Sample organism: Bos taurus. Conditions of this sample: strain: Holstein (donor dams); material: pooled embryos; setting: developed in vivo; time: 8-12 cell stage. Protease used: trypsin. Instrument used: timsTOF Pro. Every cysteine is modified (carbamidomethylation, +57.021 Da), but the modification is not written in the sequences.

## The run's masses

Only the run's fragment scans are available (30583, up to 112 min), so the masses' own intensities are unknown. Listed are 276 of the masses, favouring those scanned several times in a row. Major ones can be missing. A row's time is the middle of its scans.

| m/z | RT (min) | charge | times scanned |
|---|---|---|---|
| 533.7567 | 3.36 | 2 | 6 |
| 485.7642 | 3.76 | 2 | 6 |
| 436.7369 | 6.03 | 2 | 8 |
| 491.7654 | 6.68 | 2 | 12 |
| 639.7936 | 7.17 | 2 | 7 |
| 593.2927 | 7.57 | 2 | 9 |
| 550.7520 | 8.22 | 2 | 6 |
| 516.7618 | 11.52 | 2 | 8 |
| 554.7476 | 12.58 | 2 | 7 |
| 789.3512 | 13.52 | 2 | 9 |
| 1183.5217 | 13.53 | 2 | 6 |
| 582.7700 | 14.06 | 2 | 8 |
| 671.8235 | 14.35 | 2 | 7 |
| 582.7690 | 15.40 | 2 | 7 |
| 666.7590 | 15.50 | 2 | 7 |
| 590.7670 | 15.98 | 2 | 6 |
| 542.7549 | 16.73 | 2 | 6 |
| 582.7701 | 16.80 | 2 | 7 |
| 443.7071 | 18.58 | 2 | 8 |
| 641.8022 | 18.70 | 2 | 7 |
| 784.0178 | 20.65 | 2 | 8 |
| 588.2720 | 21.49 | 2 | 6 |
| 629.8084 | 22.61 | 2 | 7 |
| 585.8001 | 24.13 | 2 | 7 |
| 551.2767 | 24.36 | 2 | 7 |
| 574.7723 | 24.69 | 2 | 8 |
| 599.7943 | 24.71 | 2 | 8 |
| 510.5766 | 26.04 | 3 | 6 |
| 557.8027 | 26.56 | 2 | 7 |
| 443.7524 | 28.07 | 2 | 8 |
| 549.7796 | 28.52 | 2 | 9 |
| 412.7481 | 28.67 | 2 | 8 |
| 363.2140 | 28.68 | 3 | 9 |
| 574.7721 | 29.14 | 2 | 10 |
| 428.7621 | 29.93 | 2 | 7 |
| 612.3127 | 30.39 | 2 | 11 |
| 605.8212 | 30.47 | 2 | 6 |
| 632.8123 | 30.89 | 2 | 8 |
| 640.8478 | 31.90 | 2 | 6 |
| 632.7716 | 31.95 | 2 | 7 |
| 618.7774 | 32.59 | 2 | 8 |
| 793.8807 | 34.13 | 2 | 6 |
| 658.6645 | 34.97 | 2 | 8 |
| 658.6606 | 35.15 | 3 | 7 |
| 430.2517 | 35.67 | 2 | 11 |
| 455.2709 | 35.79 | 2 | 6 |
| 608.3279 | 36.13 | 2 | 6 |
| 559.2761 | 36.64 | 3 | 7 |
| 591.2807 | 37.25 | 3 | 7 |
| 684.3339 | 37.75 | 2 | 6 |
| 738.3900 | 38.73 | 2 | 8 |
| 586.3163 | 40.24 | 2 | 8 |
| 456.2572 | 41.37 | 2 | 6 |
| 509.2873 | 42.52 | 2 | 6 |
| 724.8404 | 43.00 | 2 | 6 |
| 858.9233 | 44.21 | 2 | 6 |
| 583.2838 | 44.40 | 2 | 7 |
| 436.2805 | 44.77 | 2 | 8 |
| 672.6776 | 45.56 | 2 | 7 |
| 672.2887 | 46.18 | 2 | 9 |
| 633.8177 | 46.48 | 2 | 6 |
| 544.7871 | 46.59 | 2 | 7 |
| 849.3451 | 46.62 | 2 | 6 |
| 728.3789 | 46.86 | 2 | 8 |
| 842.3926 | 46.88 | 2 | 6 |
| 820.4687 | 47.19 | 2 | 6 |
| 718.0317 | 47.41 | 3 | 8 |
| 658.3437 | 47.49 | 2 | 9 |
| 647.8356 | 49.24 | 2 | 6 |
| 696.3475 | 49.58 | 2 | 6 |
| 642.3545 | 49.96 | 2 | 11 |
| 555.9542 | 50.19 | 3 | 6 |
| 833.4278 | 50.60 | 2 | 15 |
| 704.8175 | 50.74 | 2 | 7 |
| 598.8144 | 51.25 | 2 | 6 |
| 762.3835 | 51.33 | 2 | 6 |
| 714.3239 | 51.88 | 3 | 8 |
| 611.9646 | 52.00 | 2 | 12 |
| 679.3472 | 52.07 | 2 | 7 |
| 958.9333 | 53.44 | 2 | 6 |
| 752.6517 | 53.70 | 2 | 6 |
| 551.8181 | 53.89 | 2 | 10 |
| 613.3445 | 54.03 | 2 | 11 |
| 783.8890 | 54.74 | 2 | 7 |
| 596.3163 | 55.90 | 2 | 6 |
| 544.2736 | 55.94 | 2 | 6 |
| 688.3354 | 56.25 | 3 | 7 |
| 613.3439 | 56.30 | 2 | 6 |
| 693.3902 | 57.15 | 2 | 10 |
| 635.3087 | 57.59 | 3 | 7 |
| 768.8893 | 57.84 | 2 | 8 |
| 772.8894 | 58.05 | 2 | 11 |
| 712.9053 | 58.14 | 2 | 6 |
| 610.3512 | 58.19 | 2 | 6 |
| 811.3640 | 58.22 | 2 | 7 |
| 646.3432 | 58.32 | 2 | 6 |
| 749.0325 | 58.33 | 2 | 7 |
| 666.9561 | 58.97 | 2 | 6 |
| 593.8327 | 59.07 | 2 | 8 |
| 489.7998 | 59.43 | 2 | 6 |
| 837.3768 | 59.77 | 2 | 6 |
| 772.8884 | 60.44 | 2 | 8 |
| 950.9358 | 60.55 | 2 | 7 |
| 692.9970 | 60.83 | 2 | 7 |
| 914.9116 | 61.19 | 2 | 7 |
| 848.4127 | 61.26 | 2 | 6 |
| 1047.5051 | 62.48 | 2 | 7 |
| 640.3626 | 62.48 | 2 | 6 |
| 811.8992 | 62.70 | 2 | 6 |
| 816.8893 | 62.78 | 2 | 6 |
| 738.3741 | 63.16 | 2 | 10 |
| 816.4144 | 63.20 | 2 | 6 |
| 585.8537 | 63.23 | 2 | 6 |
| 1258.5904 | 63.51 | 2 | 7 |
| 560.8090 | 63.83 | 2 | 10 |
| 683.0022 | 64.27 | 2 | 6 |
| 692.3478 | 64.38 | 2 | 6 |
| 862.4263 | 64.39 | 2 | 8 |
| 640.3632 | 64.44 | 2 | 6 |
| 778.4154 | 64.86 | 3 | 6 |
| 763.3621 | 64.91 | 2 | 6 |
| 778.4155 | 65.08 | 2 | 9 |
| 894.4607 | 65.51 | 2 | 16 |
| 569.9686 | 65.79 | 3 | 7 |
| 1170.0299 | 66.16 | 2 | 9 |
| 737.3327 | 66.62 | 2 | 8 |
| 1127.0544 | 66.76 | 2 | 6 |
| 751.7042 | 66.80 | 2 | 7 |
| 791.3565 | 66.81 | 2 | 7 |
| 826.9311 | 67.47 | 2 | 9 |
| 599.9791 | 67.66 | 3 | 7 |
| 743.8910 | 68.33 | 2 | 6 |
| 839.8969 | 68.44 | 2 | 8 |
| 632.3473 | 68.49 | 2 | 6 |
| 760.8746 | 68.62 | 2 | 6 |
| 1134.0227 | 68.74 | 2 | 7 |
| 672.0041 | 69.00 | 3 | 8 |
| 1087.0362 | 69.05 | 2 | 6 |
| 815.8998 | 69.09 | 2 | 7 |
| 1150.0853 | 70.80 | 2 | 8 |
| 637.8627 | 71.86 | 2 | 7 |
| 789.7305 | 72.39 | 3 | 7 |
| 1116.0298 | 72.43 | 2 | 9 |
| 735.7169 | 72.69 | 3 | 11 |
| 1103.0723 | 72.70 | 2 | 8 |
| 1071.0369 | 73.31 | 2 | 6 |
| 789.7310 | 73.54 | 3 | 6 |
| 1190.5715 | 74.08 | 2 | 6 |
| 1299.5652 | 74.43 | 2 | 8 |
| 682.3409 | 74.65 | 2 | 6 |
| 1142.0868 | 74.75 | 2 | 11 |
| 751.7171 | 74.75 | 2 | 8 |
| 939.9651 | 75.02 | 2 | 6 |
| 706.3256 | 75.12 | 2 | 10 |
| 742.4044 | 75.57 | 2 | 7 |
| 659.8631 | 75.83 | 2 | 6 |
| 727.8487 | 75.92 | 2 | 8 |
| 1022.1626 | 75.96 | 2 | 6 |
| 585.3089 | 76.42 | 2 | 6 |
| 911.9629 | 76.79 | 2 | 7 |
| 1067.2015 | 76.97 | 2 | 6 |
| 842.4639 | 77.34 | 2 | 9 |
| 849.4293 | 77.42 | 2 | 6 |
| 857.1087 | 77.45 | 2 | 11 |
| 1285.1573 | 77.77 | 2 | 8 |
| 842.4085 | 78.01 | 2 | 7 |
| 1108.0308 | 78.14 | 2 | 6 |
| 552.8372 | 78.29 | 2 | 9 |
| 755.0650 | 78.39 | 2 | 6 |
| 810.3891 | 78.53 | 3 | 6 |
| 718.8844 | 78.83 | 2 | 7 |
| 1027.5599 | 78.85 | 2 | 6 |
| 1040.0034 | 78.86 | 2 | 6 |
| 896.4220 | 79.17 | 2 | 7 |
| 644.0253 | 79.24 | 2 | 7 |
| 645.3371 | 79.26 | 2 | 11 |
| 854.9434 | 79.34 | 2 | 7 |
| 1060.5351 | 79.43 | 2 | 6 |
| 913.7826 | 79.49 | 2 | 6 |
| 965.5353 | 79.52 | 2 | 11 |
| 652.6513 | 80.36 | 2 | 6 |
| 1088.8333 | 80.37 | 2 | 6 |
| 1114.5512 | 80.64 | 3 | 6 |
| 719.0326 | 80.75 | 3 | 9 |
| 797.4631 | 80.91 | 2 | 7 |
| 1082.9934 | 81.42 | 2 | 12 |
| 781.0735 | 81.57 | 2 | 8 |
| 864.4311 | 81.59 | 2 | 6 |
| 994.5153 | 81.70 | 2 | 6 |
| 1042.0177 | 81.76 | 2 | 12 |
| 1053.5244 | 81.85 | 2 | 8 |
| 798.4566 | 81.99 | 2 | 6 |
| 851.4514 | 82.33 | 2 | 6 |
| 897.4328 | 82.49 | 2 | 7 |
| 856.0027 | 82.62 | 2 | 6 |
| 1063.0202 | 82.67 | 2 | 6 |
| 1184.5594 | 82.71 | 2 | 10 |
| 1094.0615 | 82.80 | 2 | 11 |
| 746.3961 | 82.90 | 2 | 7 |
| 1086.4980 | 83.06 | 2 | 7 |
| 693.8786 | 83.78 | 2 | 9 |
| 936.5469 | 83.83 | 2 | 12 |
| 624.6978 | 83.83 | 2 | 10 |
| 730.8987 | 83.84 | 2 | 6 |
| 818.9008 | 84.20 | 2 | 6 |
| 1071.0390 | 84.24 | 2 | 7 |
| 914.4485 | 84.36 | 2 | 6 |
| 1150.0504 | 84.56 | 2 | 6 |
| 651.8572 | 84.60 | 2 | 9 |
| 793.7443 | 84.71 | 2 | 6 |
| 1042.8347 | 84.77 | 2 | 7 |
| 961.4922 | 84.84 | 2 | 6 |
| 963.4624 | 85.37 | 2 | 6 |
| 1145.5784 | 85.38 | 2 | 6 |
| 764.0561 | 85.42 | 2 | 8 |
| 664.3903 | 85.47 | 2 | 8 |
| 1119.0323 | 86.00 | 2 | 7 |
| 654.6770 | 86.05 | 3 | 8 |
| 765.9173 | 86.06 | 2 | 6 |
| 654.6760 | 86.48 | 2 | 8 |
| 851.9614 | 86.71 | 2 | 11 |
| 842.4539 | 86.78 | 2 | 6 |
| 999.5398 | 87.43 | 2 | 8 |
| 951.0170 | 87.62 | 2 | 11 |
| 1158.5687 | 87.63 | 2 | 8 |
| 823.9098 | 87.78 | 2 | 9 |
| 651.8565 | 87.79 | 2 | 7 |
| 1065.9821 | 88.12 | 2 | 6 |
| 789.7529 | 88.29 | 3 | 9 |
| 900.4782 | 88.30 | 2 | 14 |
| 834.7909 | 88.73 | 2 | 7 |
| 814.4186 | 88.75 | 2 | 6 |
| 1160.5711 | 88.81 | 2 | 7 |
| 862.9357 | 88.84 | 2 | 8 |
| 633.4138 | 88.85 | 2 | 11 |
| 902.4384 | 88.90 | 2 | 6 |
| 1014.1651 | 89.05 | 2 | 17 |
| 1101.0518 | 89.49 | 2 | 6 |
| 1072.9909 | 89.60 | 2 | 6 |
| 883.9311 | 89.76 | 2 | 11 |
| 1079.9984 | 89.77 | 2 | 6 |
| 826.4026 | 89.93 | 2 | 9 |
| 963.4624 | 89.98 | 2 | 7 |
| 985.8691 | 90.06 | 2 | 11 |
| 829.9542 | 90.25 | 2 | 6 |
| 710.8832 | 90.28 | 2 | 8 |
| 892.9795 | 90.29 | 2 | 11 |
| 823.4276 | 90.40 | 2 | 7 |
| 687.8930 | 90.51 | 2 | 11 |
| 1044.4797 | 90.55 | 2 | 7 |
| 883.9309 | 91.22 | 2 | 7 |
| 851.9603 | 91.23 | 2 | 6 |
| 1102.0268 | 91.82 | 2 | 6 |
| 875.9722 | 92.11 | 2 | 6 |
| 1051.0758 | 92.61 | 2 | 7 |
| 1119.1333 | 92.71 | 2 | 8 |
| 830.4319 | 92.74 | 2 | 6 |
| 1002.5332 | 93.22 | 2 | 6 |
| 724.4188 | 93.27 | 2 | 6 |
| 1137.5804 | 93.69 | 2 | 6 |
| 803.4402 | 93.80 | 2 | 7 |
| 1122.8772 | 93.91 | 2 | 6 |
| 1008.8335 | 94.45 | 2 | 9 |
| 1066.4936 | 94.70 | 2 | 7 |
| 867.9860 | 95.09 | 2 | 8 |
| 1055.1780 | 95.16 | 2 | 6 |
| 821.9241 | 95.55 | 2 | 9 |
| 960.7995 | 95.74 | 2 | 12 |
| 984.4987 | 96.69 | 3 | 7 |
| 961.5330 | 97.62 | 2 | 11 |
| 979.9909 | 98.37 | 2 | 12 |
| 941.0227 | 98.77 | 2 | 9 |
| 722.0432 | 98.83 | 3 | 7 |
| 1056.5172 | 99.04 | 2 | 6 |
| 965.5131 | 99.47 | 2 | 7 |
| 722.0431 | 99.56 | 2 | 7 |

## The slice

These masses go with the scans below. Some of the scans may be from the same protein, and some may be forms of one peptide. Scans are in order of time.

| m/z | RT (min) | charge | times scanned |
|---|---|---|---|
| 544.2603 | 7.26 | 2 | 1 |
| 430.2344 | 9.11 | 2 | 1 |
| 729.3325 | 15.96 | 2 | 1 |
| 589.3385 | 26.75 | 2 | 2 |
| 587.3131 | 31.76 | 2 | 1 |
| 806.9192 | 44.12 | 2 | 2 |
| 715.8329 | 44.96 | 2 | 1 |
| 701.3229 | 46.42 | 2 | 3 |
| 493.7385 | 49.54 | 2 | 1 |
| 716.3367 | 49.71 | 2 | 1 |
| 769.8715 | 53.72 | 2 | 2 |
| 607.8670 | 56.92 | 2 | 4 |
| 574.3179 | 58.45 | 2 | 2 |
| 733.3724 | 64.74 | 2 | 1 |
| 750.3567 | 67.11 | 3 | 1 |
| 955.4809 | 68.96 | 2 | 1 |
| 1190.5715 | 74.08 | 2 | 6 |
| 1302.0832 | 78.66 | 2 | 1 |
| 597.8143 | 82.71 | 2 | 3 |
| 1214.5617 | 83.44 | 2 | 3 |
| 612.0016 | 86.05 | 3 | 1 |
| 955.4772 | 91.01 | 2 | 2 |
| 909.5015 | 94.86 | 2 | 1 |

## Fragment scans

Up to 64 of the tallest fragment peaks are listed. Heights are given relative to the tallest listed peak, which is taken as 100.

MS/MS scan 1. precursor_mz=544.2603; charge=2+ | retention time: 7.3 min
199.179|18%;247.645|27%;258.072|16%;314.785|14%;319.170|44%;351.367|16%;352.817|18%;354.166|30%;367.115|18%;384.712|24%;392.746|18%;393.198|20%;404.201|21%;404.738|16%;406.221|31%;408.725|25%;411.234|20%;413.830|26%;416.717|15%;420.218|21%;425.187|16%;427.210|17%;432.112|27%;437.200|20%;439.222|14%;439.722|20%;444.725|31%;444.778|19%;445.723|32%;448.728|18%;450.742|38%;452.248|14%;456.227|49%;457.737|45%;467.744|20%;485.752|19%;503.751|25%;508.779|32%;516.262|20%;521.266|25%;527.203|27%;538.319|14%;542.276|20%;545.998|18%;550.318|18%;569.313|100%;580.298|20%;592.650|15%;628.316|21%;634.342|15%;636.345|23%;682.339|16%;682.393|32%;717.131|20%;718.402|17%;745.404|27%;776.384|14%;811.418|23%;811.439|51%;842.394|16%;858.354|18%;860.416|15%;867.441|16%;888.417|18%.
Peaks accounted for:
319.170 → y3
406.221 → y7^2
456.227 → y4
569.313 → y5
682.393 → y6
811.439 → y7
Ranking: {"EM[Oxidation]EILHSGR": "99%"}
Protein: Complement component C6 (C6, Q29RU4)

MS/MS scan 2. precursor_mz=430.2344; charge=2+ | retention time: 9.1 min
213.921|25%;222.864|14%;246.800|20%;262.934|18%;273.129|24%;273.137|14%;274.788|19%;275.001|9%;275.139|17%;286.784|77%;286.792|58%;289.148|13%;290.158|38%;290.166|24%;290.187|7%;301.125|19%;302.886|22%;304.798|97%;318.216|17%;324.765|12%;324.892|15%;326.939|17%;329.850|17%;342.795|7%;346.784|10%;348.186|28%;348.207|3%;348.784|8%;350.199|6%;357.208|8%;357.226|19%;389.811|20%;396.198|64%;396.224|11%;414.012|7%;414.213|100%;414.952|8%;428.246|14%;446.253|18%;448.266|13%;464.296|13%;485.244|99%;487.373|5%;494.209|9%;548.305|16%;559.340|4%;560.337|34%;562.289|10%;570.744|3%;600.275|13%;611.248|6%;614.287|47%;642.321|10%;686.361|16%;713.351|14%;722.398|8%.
Peaks accounted for:
273.129 → a2
301.125 → b2
348.186 → internal-YLA
357.208 → y3-18
396.198 → b3-18
414.213 → b3
428.246 → y4-18
446.253 → y4
485.244 → b4
559.340 → y5
614.287 → b5
713.351 → b6
722.398 → y6
Ranking: {"HYLAEVK": "99%"}
Protein: Ethanolamine kinase (CHKB, A0A3Q1MPV1)

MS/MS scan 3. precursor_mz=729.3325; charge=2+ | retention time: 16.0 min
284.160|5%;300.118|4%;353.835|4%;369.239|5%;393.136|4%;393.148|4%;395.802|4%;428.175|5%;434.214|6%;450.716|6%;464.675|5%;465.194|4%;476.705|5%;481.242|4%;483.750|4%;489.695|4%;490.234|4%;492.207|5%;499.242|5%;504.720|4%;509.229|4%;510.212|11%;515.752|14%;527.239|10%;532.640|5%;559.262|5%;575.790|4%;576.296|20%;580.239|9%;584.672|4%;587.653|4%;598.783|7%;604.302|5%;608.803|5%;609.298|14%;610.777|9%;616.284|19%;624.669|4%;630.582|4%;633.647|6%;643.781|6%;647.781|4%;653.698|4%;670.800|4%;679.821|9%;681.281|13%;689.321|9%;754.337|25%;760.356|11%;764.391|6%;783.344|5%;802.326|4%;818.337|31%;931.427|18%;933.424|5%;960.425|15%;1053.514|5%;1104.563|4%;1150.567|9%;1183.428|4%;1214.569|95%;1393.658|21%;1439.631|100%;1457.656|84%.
Peaks accounted for:
284.160 → internal-PSV
300.118 → internal-DPS
428.175 → b4
483.750 → y8-64^2
509.229 → b5-18
510.212 → b5-17
515.752 → y8^2
527.239 → b5
559.262 → y9^2
580.239 → y4
598.783 → y10-18^2
681.281 → y5
754.337 → y6-64
760.356 → b7-17
818.337 → y6
931.427 → y7
1150.567 → y10-64
1214.569 → y10
1457.656 → prec
Ranking: {"QDPSVLHTEEM[Oxidation]R": "99%"}
Protein: Heat shock 70kD protein binding protein (ST13, A7E3S8)

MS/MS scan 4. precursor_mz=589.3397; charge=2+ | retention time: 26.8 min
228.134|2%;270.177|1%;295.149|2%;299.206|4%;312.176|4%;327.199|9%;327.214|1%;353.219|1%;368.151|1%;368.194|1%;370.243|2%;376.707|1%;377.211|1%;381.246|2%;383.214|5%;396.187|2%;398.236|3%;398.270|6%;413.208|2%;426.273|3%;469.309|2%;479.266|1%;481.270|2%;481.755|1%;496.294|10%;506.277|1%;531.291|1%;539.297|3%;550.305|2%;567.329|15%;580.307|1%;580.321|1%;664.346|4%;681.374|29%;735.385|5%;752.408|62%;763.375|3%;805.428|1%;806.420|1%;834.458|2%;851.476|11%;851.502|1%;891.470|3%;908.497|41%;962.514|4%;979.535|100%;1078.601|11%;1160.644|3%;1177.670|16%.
Peaks accounted for:
228.134 → internal-VAG
270.177 → b3
295.149 → y2-17
299.206 → a4
312.176 → y2
327.199 → b4
368.194 → y7-17^2
376.707 → y7^2
383.214 → y3
479.266 → y4-17
481.755 → y10-17^2
496.294 → y4
531.291 → y11-17^2
550.305 → y5-17
567.329 → y5
664.346 → y6-17
681.374 → y6
735.385 → y7-17
752.408 → y7
834.458 → y8-17
851.476 → y8
891.470 → y9-17
908.497 → y9
962.514 → y10-17
979.535 → y10
1078.601 → y11
1177.670 → prec
Ranking: {"VVAGVANALAHR": "99%"}
Protein: Hemoglobin subunit beta (HBB, P02070) (or a close relative)

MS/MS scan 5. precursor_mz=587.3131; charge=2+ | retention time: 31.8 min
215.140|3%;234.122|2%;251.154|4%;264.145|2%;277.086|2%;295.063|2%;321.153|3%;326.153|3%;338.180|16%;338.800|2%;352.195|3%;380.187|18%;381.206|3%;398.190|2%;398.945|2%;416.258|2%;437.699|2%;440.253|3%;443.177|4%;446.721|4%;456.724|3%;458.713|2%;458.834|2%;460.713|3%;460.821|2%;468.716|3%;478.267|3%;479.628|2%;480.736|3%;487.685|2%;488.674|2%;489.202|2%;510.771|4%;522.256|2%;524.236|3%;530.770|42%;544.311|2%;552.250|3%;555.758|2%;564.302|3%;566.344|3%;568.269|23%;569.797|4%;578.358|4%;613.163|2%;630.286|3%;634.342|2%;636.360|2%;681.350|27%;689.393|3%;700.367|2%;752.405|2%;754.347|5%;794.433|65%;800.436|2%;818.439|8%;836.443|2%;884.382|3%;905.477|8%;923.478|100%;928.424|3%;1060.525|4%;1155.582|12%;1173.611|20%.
Peaks accounted for:
321.153 → y2-17
338.180 → y2
352.195 → a3
380.187 → b3
522.256 → y8-17^2
530.770 → y8^2
568.269 → y4
681.350 → y5
689.393 → b6-18
794.433 → y6
818.439 → b7-18
836.443 → b7
905.477 → y7-18
923.478 → y7
1060.525 → y8
1173.611 → prec
Ranking: {"LHELLTEYR": "99%"}
Protein: Phospholipid-transporting ATPase (ATP11C, A0AAA9RSX8)

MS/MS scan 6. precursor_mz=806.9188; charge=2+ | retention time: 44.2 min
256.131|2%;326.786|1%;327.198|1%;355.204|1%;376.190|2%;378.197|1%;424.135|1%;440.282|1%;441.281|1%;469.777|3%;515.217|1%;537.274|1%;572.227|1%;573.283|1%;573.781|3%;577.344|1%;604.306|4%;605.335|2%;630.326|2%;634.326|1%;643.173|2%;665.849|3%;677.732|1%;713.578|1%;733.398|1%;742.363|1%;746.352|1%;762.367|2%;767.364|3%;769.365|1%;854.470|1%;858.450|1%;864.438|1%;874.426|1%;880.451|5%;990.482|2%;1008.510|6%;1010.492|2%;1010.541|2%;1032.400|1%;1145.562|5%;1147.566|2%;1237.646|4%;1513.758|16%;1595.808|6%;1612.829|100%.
Peaks accounted for:
355.204 → b4
376.190 → y3
573.283 → y9^2
577.344 → a6
604.306 → y5
605.335 → b6
634.326 → internal-PSAIHQ
733.398 → b7
767.364 → y6
880.451 → y7
990.482 → y8-18
1008.510 → y8
1145.562 → y9
1237.646 → b11
1513.758 → y13
1612.829 → prec
Ranking: {"VPSAIHQLYLDSNR": "99%"}
Protein: Prolargin (PRELP, Q9GKN8)

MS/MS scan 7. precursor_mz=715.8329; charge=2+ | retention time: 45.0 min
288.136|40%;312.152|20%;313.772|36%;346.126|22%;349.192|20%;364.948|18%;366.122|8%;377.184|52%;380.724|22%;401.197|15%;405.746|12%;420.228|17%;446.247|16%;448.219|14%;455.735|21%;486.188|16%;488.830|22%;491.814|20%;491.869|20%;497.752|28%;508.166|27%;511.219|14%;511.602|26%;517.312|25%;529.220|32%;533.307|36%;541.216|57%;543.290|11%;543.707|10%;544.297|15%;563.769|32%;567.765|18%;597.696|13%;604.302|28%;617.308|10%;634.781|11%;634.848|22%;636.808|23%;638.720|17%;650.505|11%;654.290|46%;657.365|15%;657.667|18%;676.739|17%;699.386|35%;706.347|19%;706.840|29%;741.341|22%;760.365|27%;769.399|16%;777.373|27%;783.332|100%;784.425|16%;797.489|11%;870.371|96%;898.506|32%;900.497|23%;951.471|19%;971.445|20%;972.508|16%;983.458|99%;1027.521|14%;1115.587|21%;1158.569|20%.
Peaks accounted for:
288.136 → b3-18
377.184 → b4
448.219 → b5
541.216 → y4
543.290 → b6-18
636.808 → y11^2
654.290 → y5
706.840 → prec-18^2
777.373 → b8
783.332 → y6
870.371 → y7
983.458 → y8
1027.521 → b10
Ranking: {"GTFAALSELHCD[Dehydrated]K": "60%"}
Protein: Hemoglobin subunit beta (HBB, P02070) (or a close relative), if the peptide is right

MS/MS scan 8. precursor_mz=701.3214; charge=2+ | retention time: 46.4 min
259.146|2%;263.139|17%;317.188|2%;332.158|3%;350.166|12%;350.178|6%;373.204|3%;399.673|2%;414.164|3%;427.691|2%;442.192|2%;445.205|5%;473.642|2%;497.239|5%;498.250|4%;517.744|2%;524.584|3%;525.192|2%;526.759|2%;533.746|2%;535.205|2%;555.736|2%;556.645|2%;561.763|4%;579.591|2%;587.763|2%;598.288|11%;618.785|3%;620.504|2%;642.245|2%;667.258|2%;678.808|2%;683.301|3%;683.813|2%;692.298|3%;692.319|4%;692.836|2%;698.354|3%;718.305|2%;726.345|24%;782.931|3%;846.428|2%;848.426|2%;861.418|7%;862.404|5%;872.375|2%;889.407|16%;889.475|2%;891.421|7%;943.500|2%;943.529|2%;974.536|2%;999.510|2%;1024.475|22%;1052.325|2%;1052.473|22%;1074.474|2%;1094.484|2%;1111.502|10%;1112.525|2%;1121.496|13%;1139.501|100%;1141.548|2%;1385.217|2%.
Peaks accounted for:
263.139 → b2
332.158 → b3-18
350.166 → b3
517.744 → y8-18^2
692.319 → prec-18^2
1052.473 → y8
1121.496 → y9-18
1139.501 → y9
Ranking: {"VYSCM[Oxidation]NNKLEK": "60%"}
Protein: Telomere-associated protein RIF1 (RIF1, E1BCK1), if the peptide is right

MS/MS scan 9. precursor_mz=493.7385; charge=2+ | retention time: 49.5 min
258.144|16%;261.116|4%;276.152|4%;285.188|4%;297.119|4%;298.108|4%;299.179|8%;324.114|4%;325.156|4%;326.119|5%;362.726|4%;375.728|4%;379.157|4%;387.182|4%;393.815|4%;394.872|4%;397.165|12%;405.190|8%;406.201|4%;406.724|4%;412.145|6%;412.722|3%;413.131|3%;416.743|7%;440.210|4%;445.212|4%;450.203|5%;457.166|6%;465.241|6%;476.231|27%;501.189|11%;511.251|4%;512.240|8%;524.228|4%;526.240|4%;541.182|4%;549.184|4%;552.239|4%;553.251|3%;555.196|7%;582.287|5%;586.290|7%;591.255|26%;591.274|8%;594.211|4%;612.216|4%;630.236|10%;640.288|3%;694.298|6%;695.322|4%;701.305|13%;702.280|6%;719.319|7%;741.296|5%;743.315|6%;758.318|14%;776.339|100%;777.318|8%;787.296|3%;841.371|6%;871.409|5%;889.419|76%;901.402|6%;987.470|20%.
Peaks accounted for:
258.144 → y2-18
276.152 → y2
387.182 → y3-18
405.190 → y3
445.212 → y8^2
476.231 → y4
511.251 → b5
582.287 → b6
591.255 → y5
694.298 → b7-17
701.305 → y6-18
702.280 → y6-17
719.319 → y6
758.318 → y7-18
776.339 → y7
871.409 → y8-18
889.419 → y8
Ranking: {"PLGQDAEEK": "99%"}
Protein: Mitochondrial adenyl nucleotide antiporter SLC25A24 (SLC25A24, A5PJZ1)

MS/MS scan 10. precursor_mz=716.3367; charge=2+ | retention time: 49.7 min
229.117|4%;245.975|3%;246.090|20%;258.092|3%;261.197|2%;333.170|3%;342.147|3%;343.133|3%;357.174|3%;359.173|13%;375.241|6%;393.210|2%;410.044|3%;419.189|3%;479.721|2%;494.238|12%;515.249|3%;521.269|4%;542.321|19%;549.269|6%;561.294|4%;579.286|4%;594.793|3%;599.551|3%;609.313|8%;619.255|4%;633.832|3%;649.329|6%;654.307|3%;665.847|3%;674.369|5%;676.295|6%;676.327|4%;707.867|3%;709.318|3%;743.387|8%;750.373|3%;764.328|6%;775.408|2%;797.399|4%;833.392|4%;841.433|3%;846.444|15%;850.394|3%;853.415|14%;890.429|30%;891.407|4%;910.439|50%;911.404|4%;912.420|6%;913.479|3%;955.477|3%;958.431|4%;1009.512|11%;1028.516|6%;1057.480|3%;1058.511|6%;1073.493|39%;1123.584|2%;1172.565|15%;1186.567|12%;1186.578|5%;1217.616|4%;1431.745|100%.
Peaks accounted for:
246.090 → b2
342.147 → b3-17
359.173 → b3
393.210 → y3
521.269 → y4
619.255 → b6-17
649.329 → y5
846.444 → y8-64
853.415 → y7
910.439 → y8
911.404 → b8
1073.493 → y9
1186.578 → y10
Ranking: {"MNIYGGFQQM[Oxidation]VK": "99%"}
Protein: Mitochondrial adenyl nucleotide antiporter SLC25A24 (SLC25A24, A5PJZ1)

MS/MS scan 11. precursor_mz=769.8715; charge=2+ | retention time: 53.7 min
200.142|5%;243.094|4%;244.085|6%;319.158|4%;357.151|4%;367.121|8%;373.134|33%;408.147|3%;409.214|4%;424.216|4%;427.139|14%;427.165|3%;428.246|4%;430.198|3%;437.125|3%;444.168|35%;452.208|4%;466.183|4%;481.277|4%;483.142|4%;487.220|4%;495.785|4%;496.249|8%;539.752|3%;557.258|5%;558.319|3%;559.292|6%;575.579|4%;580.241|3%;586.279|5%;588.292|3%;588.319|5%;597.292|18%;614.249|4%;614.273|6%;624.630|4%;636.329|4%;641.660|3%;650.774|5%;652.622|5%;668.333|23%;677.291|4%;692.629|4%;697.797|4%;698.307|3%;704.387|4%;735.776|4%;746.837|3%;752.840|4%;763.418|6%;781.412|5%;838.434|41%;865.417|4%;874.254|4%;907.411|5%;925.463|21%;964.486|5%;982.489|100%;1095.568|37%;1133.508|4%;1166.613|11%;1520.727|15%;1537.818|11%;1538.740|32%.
Peaks accounted for:
373.134 → b3
409.214 → y3
427.139 → b4-17
444.168 → b4
496.249 → y4
557.258 → b5
586.279 → a6
597.292 → y5
614.273 → b6
668.333 → y6
763.418 → y7-18
781.412 → y7
838.434 → y8
925.463 → y9
964.486 → y10-18
982.489 → y10
1095.568 → y11
1166.613 → y12
1538.740 → prec
Ranking: {"DQEALGSGLATSSFR": "99%"}
Protein: Complement component C6 (C6, Q29RU4)

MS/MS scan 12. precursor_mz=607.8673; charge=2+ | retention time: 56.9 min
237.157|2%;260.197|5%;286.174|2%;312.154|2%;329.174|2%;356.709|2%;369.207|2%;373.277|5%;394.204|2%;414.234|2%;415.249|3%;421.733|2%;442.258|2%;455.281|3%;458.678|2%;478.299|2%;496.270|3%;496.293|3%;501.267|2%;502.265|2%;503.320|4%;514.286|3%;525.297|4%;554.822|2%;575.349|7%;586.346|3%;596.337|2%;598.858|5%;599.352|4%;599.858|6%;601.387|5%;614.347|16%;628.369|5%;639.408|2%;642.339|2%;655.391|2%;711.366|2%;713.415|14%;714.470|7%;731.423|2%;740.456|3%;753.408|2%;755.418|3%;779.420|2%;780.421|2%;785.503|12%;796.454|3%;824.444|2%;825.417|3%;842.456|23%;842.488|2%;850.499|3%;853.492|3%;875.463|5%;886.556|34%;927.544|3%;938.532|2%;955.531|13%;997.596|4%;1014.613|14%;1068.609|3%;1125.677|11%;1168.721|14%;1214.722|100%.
Peaks accounted for:
260.197 → y2
373.277 → y3
421.733 → b7^2
501.267 → b4
586.346 → a5
596.337 → b5-18
598.858 → prec-18^2
599.352 → prec-17^2
601.387 → y5
614.347 → b5
713.415 → b6
714.470 → y6
824.444 → b7-18
825.417 → b7-17
842.456 → b7
927.544 → a8
938.532 → b8-17
955.531 → b8
1068.609 → b9
1125.677 → y9-18
1214.722 → prec
Ranking: {"ALCRLVELLK": "98%"}
Protein: WASH complex subunit 4 (WASHC4, A0A3Q1MJ20)

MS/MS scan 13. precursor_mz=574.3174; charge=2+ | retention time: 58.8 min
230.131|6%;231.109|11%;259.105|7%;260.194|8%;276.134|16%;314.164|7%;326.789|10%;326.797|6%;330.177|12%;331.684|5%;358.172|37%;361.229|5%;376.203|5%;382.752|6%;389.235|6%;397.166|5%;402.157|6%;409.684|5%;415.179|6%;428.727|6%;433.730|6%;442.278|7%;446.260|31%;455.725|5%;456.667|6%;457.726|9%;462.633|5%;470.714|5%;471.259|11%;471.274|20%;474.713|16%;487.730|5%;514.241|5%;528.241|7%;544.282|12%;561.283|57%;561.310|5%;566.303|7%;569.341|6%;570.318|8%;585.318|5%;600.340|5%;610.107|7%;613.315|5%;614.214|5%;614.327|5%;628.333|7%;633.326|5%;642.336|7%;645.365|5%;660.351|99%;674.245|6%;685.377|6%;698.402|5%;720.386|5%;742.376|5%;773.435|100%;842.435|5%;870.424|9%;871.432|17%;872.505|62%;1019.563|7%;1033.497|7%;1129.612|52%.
Peaks accounted for:
259.105 → b2-17
260.194 → y2
276.134 → b2
358.172 → b3-17
389.235 → y3
415.179 → internal-DGEL
446.260 → y4
471.259 → b4-17
561.283 → y5
569.341 → b5-18
570.318 → b5-17
642.336 → y6-18
660.351 → y6
742.376 → b7-17
773.435 → y7
870.424 → b8-18
872.505 → y8
1019.563 → y9
Ranking: {"QFVLVDGELK": "99%"}
Protein: Extracellular tyrosine-protein kinase PKDCC (PKDCC, E1B9H4)

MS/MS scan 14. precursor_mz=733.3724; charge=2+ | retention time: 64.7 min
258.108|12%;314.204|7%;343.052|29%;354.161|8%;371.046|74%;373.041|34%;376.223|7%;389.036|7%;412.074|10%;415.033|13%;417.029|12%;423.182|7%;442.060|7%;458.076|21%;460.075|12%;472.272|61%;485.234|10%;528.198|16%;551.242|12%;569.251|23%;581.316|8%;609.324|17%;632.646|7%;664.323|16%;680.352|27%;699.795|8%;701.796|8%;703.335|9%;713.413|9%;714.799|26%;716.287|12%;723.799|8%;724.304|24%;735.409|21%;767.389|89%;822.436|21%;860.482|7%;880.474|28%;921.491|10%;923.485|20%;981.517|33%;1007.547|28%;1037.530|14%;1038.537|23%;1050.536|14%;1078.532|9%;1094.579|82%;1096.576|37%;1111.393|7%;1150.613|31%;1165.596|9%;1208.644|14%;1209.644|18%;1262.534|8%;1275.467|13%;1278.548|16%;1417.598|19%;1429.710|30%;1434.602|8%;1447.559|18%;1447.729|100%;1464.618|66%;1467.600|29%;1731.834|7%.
Peaks accounted for:
258.108 → b2
354.161 → b3-17
485.234 → b4
569.251 → b5-17
609.324 → y5
680.352 → y6
767.389 → y7
880.474 → y8
981.517 → y9
1078.532 → y10-17
1208.644 → y11
1209.644 → y11 M+1
Ranking: {"QELNTLSASFLDK": "99%"}
Protein: Alpha-hemoglobin-stabilizing protein (AHSP, Q865F8)

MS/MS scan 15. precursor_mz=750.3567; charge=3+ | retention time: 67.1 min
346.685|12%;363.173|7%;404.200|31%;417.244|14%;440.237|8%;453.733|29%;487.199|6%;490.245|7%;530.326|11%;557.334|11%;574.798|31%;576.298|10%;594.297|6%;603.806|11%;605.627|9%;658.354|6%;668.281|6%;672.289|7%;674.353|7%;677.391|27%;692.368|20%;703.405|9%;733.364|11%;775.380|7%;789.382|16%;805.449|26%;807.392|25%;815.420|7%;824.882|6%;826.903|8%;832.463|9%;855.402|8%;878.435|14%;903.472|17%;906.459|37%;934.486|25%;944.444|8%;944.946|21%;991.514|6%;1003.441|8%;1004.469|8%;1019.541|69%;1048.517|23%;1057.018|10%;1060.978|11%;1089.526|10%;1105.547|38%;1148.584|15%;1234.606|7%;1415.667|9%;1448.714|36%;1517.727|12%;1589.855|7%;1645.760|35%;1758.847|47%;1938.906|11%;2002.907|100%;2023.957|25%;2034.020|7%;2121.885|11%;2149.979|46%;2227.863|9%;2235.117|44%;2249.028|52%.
Peaks accounted for:
487.199 → internal-DEIE
490.245 → y4
733.364 → y7
903.472 → y9
944.444 → y17^2
1415.667 → y13
1645.760 → y15
1758.847 → y16
1938.906 → y18-64
2002.907 → y18
2149.979 → y19
2249.028 → prec
Ranking: {"VFDEIETDM[Oxidation]HLIGATAVEDK": "90%"}
Protein: Phospholipid-transporting ATPase (ATP11C, A0AAA9RSX8)

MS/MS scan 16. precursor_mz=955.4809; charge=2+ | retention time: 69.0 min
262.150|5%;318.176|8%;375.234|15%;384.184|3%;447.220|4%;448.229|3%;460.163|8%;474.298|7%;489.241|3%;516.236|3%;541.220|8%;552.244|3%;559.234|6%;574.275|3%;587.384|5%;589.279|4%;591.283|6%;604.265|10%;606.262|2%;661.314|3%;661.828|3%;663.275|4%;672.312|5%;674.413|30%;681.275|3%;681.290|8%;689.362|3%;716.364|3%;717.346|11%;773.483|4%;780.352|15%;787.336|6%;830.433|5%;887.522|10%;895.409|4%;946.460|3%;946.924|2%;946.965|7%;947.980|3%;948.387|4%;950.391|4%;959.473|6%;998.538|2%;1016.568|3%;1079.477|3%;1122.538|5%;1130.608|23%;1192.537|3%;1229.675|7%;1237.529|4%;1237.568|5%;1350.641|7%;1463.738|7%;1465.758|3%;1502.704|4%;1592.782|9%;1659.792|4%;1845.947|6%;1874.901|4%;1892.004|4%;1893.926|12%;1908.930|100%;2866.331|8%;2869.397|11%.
Peaks accounted for:
262.150 → y2
318.176 → b3
375.234 → y3
447.220 → b4
474.298 → y4
516.236 → b5-18
587.384 → y5
663.275 → b6-18
674.413 → y6
681.290 → b6
773.483 → y7
780.352 → b7
887.522 → y8
946.965 → prec-17^2
1016.568 → y9
1130.608 → y10
1229.675 → y11
1463.738 → y13
1592.782 → y14
Ranking: {"AFVESM[Oxidation]VNENVSLVISR": "99%"}
Protein: COP9 signalosome complex subunit 4 (COPS4, Q3SZA0)
Further peaks fit a co-eluting peptide: AEDGSVIDYELIDQDAR, charge 2, m/z 954.94; its peaks: b5 460.163, y4 489.241, b6 559.234, y5 604.265, b7 672.312, y6 717.346, b8 787.336, y7 830.433, y8 959.473, y9 1122.538, y11 1350.641

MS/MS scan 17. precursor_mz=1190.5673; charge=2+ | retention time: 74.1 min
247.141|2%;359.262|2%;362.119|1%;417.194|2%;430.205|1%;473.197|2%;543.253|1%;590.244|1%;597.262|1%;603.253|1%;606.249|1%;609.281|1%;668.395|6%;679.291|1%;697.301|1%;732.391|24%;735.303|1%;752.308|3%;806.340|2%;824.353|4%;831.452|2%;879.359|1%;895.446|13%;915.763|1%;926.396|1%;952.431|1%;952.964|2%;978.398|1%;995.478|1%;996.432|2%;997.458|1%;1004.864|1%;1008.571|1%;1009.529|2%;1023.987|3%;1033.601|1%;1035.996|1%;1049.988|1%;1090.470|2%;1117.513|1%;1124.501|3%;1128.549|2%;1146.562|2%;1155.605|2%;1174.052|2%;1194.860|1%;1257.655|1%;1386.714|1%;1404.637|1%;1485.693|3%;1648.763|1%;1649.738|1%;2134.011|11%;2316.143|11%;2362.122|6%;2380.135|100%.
Peaks accounted for:
247.141 → b2
359.262 → y3
668.395 → y6-64
732.391 → y6
735.303 → b8-18
806.340 → b9-18
824.353 → b9
831.452 → y7-64
895.446 → y7
995.478 → y18^2
996.432 → b11
1023.987 → y19^2
1124.501 → b12
1155.605 → y9
1485.693 → b15
1648.763 → b16
2134.011 → y20
2380.135 → prec
Ranking: {"FVSGSM[Oxidation]AGATAQTFIYPM[Oxidation]EVLK": "90%"}
Protein: Mitochondrial adenyl nucleotide antiporter SLC25A24 (SLC25A24, A5PJZ1)

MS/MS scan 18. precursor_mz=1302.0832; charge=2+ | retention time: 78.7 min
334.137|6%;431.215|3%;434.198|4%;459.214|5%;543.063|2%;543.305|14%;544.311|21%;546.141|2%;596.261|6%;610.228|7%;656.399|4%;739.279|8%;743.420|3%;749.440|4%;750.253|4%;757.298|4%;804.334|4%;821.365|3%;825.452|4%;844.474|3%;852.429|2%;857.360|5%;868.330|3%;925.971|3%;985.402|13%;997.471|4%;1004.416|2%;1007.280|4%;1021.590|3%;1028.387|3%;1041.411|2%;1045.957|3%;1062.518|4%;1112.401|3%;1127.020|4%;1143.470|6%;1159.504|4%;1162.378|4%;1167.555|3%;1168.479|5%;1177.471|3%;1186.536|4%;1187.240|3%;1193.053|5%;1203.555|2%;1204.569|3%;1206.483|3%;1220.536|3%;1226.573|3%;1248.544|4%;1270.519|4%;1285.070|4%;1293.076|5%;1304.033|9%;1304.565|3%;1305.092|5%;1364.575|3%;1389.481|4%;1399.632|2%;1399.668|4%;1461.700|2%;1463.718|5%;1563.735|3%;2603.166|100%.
Peaks accounted for:
334.137 → b3-18
543.305 → y5
610.228 → b5
656.399 → y6
739.279 → b6-18
743.420 → y7
757.298 → b6
844.474 → y8
985.402 → b8
997.471 → y19^2
1143.470 → b10
1186.536 → y11-17
1203.555 → y11
1204.569 → y11 M+1
1293.076 → prec-18^2
2603.166 → prec
Ranking: {"STYEEFVEGTGSLDEDTSLPEGLK": "90%"}
Protein: Mitochondrial inner membrane m-AAA protease component AFG3L2 (AFG3L2, Q2KJI7)

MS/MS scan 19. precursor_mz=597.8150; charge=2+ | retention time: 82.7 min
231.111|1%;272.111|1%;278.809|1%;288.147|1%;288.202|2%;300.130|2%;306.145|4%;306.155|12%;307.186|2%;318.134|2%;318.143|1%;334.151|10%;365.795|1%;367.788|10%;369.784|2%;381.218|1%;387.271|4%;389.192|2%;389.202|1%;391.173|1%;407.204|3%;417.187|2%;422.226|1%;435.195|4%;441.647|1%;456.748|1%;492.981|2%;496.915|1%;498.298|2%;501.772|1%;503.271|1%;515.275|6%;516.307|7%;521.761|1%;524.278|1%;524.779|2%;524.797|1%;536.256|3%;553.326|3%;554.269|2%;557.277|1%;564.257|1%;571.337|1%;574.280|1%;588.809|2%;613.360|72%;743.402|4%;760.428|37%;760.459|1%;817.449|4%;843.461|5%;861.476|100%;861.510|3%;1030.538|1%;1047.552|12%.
Peaks accounted for:
288.202 → y2
306.155 → a2
307.186 → y5^2
334.151 → b2
387.271 → y3
407.204 → a3
417.187 → b3-18
435.195 → b3
498.298 → y4-18
515.275 → y8-18^2
516.307 → y4
524.278 → y8^2
524.779 → y8^2 M+1
564.257 → b4-18
588.809 → prec-18^2
613.360 → y5
743.402 → y6-17
760.428 → y6
843.461 → y7-18
861.476 → y7
1030.538 → y8-17
1047.552 → y8
Ranking: {"FWTFPEVLR": "99%"}
Protein: Ig mu chain C region (A0A3Q1M032)

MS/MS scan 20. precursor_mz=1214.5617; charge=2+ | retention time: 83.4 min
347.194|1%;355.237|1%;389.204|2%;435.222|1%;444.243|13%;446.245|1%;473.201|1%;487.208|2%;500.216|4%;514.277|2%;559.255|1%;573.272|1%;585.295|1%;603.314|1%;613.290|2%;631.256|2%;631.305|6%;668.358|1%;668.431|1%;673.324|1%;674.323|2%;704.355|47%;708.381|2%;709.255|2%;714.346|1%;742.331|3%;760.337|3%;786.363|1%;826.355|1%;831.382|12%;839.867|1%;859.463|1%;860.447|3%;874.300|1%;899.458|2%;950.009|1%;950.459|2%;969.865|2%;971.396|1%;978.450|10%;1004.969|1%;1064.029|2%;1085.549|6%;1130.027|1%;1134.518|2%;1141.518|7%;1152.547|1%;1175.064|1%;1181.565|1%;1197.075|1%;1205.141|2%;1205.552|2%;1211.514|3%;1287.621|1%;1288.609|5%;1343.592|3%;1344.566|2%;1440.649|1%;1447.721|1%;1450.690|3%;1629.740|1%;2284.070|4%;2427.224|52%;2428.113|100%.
Peaks accounted for:
347.194 → y3
444.243 → y4
500.216 → b5-18
603.314 → a6
613.290 → b6-18
631.305 → b6
704.355 → y6
742.331 → b7-18
760.337 → b7
831.382 → b8
860.447 → y8
950.459 → a9
978.450 → b9
1085.549 → y10
1141.518 → b10
1205.552 → prec-18^2
1287.621 → y12
1343.592 → b12
1440.649 → b13
1450.690 → y13
2284.070 → y20
2428.113 → prec
Ranking: {"SGPFELEAFYSDPQGVPYPEAK": "99%"}
Protein: Heat shock protein 105 kDa (HSPH1, Q0IIM3)

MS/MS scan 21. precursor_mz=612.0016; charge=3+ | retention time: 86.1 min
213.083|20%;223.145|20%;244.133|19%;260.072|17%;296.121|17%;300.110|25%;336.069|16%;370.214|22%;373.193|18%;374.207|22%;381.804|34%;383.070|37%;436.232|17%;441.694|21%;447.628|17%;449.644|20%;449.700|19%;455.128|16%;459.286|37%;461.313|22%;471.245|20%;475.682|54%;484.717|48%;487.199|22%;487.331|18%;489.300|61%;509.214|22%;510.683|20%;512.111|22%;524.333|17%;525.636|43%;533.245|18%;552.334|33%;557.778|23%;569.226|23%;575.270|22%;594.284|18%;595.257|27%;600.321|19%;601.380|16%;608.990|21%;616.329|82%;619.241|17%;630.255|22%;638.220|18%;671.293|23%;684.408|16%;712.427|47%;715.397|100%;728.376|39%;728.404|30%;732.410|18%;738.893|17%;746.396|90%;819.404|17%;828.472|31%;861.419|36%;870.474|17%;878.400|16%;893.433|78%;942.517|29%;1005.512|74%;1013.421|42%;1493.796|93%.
Peaks accounted for:
374.207 → internal-PLY
489.300 → y4
552.334 → b5
715.397 → b6
746.396 → y6
828.472 → b7
893.433 → y7
942.517 → y8-64
Ranking: {"IEVPLYLLM[Oxidation]EQTQLK": "90%"}
Protein: Heat shock protein 105 kDa (HSPH1, Q0IIM3)

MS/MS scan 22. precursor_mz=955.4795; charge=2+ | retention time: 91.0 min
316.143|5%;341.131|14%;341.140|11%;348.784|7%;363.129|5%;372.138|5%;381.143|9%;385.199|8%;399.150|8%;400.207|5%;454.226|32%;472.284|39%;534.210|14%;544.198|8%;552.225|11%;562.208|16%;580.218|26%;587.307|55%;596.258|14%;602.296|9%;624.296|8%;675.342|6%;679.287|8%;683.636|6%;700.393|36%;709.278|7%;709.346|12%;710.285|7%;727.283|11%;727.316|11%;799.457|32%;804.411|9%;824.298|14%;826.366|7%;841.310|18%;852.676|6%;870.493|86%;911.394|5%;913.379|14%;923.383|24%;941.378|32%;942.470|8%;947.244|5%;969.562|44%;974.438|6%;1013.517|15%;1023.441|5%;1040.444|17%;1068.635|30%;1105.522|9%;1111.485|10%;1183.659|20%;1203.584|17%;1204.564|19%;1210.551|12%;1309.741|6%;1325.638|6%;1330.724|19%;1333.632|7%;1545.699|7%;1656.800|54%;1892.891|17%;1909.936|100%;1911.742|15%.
Peaks accounted for:
399.150 → b4-18
472.284 → y4
552.225 → a5
562.208 → b5-18
580.218 → b5
587.307 → y5
700.393 → y6
709.278 → b6-18
727.283 → b6
799.457 → y7
824.298 → b7-18
870.493 → y8
913.379 → a8
941.378 → b8
969.562 → y9
1040.444 → b9
1068.635 → y10
1111.485 → b10
1183.659 → y11
1210.551 → b11
1330.724 → y12
1909.936 → prec
Ranking: {"EGETYFDVVAVIDPVTR": "99%"}
Protein: UDP-glucose ceramide glucosyltransferase-like 1 (UGGT1, A0AAA9TE87)

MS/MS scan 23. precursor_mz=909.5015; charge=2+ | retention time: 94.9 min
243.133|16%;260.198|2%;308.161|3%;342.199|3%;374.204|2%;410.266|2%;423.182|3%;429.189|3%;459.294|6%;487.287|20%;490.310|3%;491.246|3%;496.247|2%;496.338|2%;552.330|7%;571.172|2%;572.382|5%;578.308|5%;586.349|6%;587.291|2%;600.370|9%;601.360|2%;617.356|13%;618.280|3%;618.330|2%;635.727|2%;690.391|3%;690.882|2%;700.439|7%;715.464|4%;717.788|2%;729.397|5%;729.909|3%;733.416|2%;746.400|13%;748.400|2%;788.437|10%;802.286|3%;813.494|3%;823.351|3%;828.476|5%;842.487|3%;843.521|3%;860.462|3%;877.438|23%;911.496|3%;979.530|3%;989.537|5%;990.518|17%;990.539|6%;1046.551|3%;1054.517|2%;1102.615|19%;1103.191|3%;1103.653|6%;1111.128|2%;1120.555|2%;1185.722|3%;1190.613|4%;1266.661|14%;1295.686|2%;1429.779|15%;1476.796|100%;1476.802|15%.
Against scan 21, the neutral mass is about 15.99 Da lighter. The peaks in common include that scan's b5, b7 and y6. Moved by the same mass: that scan's y7 to 877.438.
Peaks accounted for:
243.133 → b2
260.198 → y2
342.199 → b3
374.204 → internal-PLY
487.287 → internal-PLYL
552.330 → b5
600.370 → internal-PLYLL
617.356 → y5
690.391 → y11^2
729.909 → y12-18^2
746.400 → y6
788.437 → y13^2
828.476 → b7
877.438 → y7
990.539 → y8
1266.661 → y10
1476.802 → y12
Ranking: {"IEVPLYLLMEQTQLK": "99%"}
Protein: Heat shock protein 105 kDa (HSPH1, Q0IIM3)

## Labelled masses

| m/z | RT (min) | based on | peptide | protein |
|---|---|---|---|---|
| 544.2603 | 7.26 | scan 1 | EM[Oxidation]EILHSGR | C6 |
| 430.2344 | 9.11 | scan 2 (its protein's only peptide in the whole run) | HYLAEVK | CHKB (rests on one peptide) |
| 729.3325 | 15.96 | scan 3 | QDPSVLHTEEM[Oxidation]R | ST13 |
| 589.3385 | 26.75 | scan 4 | VVAGVANALAHR | HBB (or a close relative) |
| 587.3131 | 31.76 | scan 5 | LHELLTEYR | ATP11C |
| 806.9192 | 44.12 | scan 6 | VPSAIHQLYLDSNR | PRELP |
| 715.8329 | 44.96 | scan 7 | GTFAALSELHCD[Dehydrated]K (uncertain) | HBB (or a close relative), if the peptide is right |
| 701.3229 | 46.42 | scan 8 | VYSCM[Oxidation]NNKLEK (uncertain) | RIF1, if the peptide is right |
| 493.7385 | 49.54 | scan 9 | PLGQDAEEK | SLC25A24 |
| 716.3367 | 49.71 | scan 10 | MNIYGGFQQM[Oxidation]VK | SLC25A24 |
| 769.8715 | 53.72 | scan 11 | DQEALGSGLATSSFR | C6 |
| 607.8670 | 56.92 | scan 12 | ALCRLVELLK | WASHC4 |
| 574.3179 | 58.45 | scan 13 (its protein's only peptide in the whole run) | QFVLVDGELK | PKDCC (rests on one peptide) |
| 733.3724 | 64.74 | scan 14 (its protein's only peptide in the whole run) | QELNTLSASFLDK | AHSP (rests on one peptide) |
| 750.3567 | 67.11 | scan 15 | VFDEIETDM[Oxidation]HLIGATAVEDK | ATP11C |
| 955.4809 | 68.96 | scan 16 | AFVESM[Oxidation]VNENVSLVISR | COPS4 |
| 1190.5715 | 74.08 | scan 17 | FVSGSM[Oxidation]AGATAQTFIYPM[Oxidation]EVLK | SLC25A24 |
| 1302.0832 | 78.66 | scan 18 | STYEEFVEGTGSLDEDTSLPEGLK | AFG3L2 |
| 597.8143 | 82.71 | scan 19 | FWTFPEVLR | Ig mu chain C region (A0A3Q1M032) |
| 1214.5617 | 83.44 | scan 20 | SGPFELEAFYSDPQGVPYPEAK | HSPH1 |
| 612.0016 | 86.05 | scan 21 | IEVPLYLLM[Oxidation]EQTQLK | HSPH1 |
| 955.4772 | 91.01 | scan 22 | EGETYFDVVAVIDPVTR | UGGT1 |
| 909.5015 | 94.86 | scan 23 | IEVPLYLLMEQTQLK | HSPH1 |

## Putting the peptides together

- Scans 1 and 11: 2 peptides of Complement component C6 (C6, Q29RU4). These scans cover residues 266-280 and 923-931 of its 932 residues.
- Scans 5 and 15: 2 peptides of Phospholipid-transporting ATPase (ATP11C, A0AAA9RSX8). These scans cover residues 632-651 and 715-723 of its 1129 residues.
- Scans 9, 10 and 17: 3 peptides of Mitochondrial adenyl nucleotide antiporter SLC25A24 (SLC25A24, A5PJZ1). These scans cover residues 54-62, 232-243 and 292-313 of its 477 residues.
- Scans 20, 21 and 23: 2 peptides of Heat shock protein 105 kDa (HSPH1, Q0IIM3). These scans cover residues 317-331 and 437-458 of its 859 residues.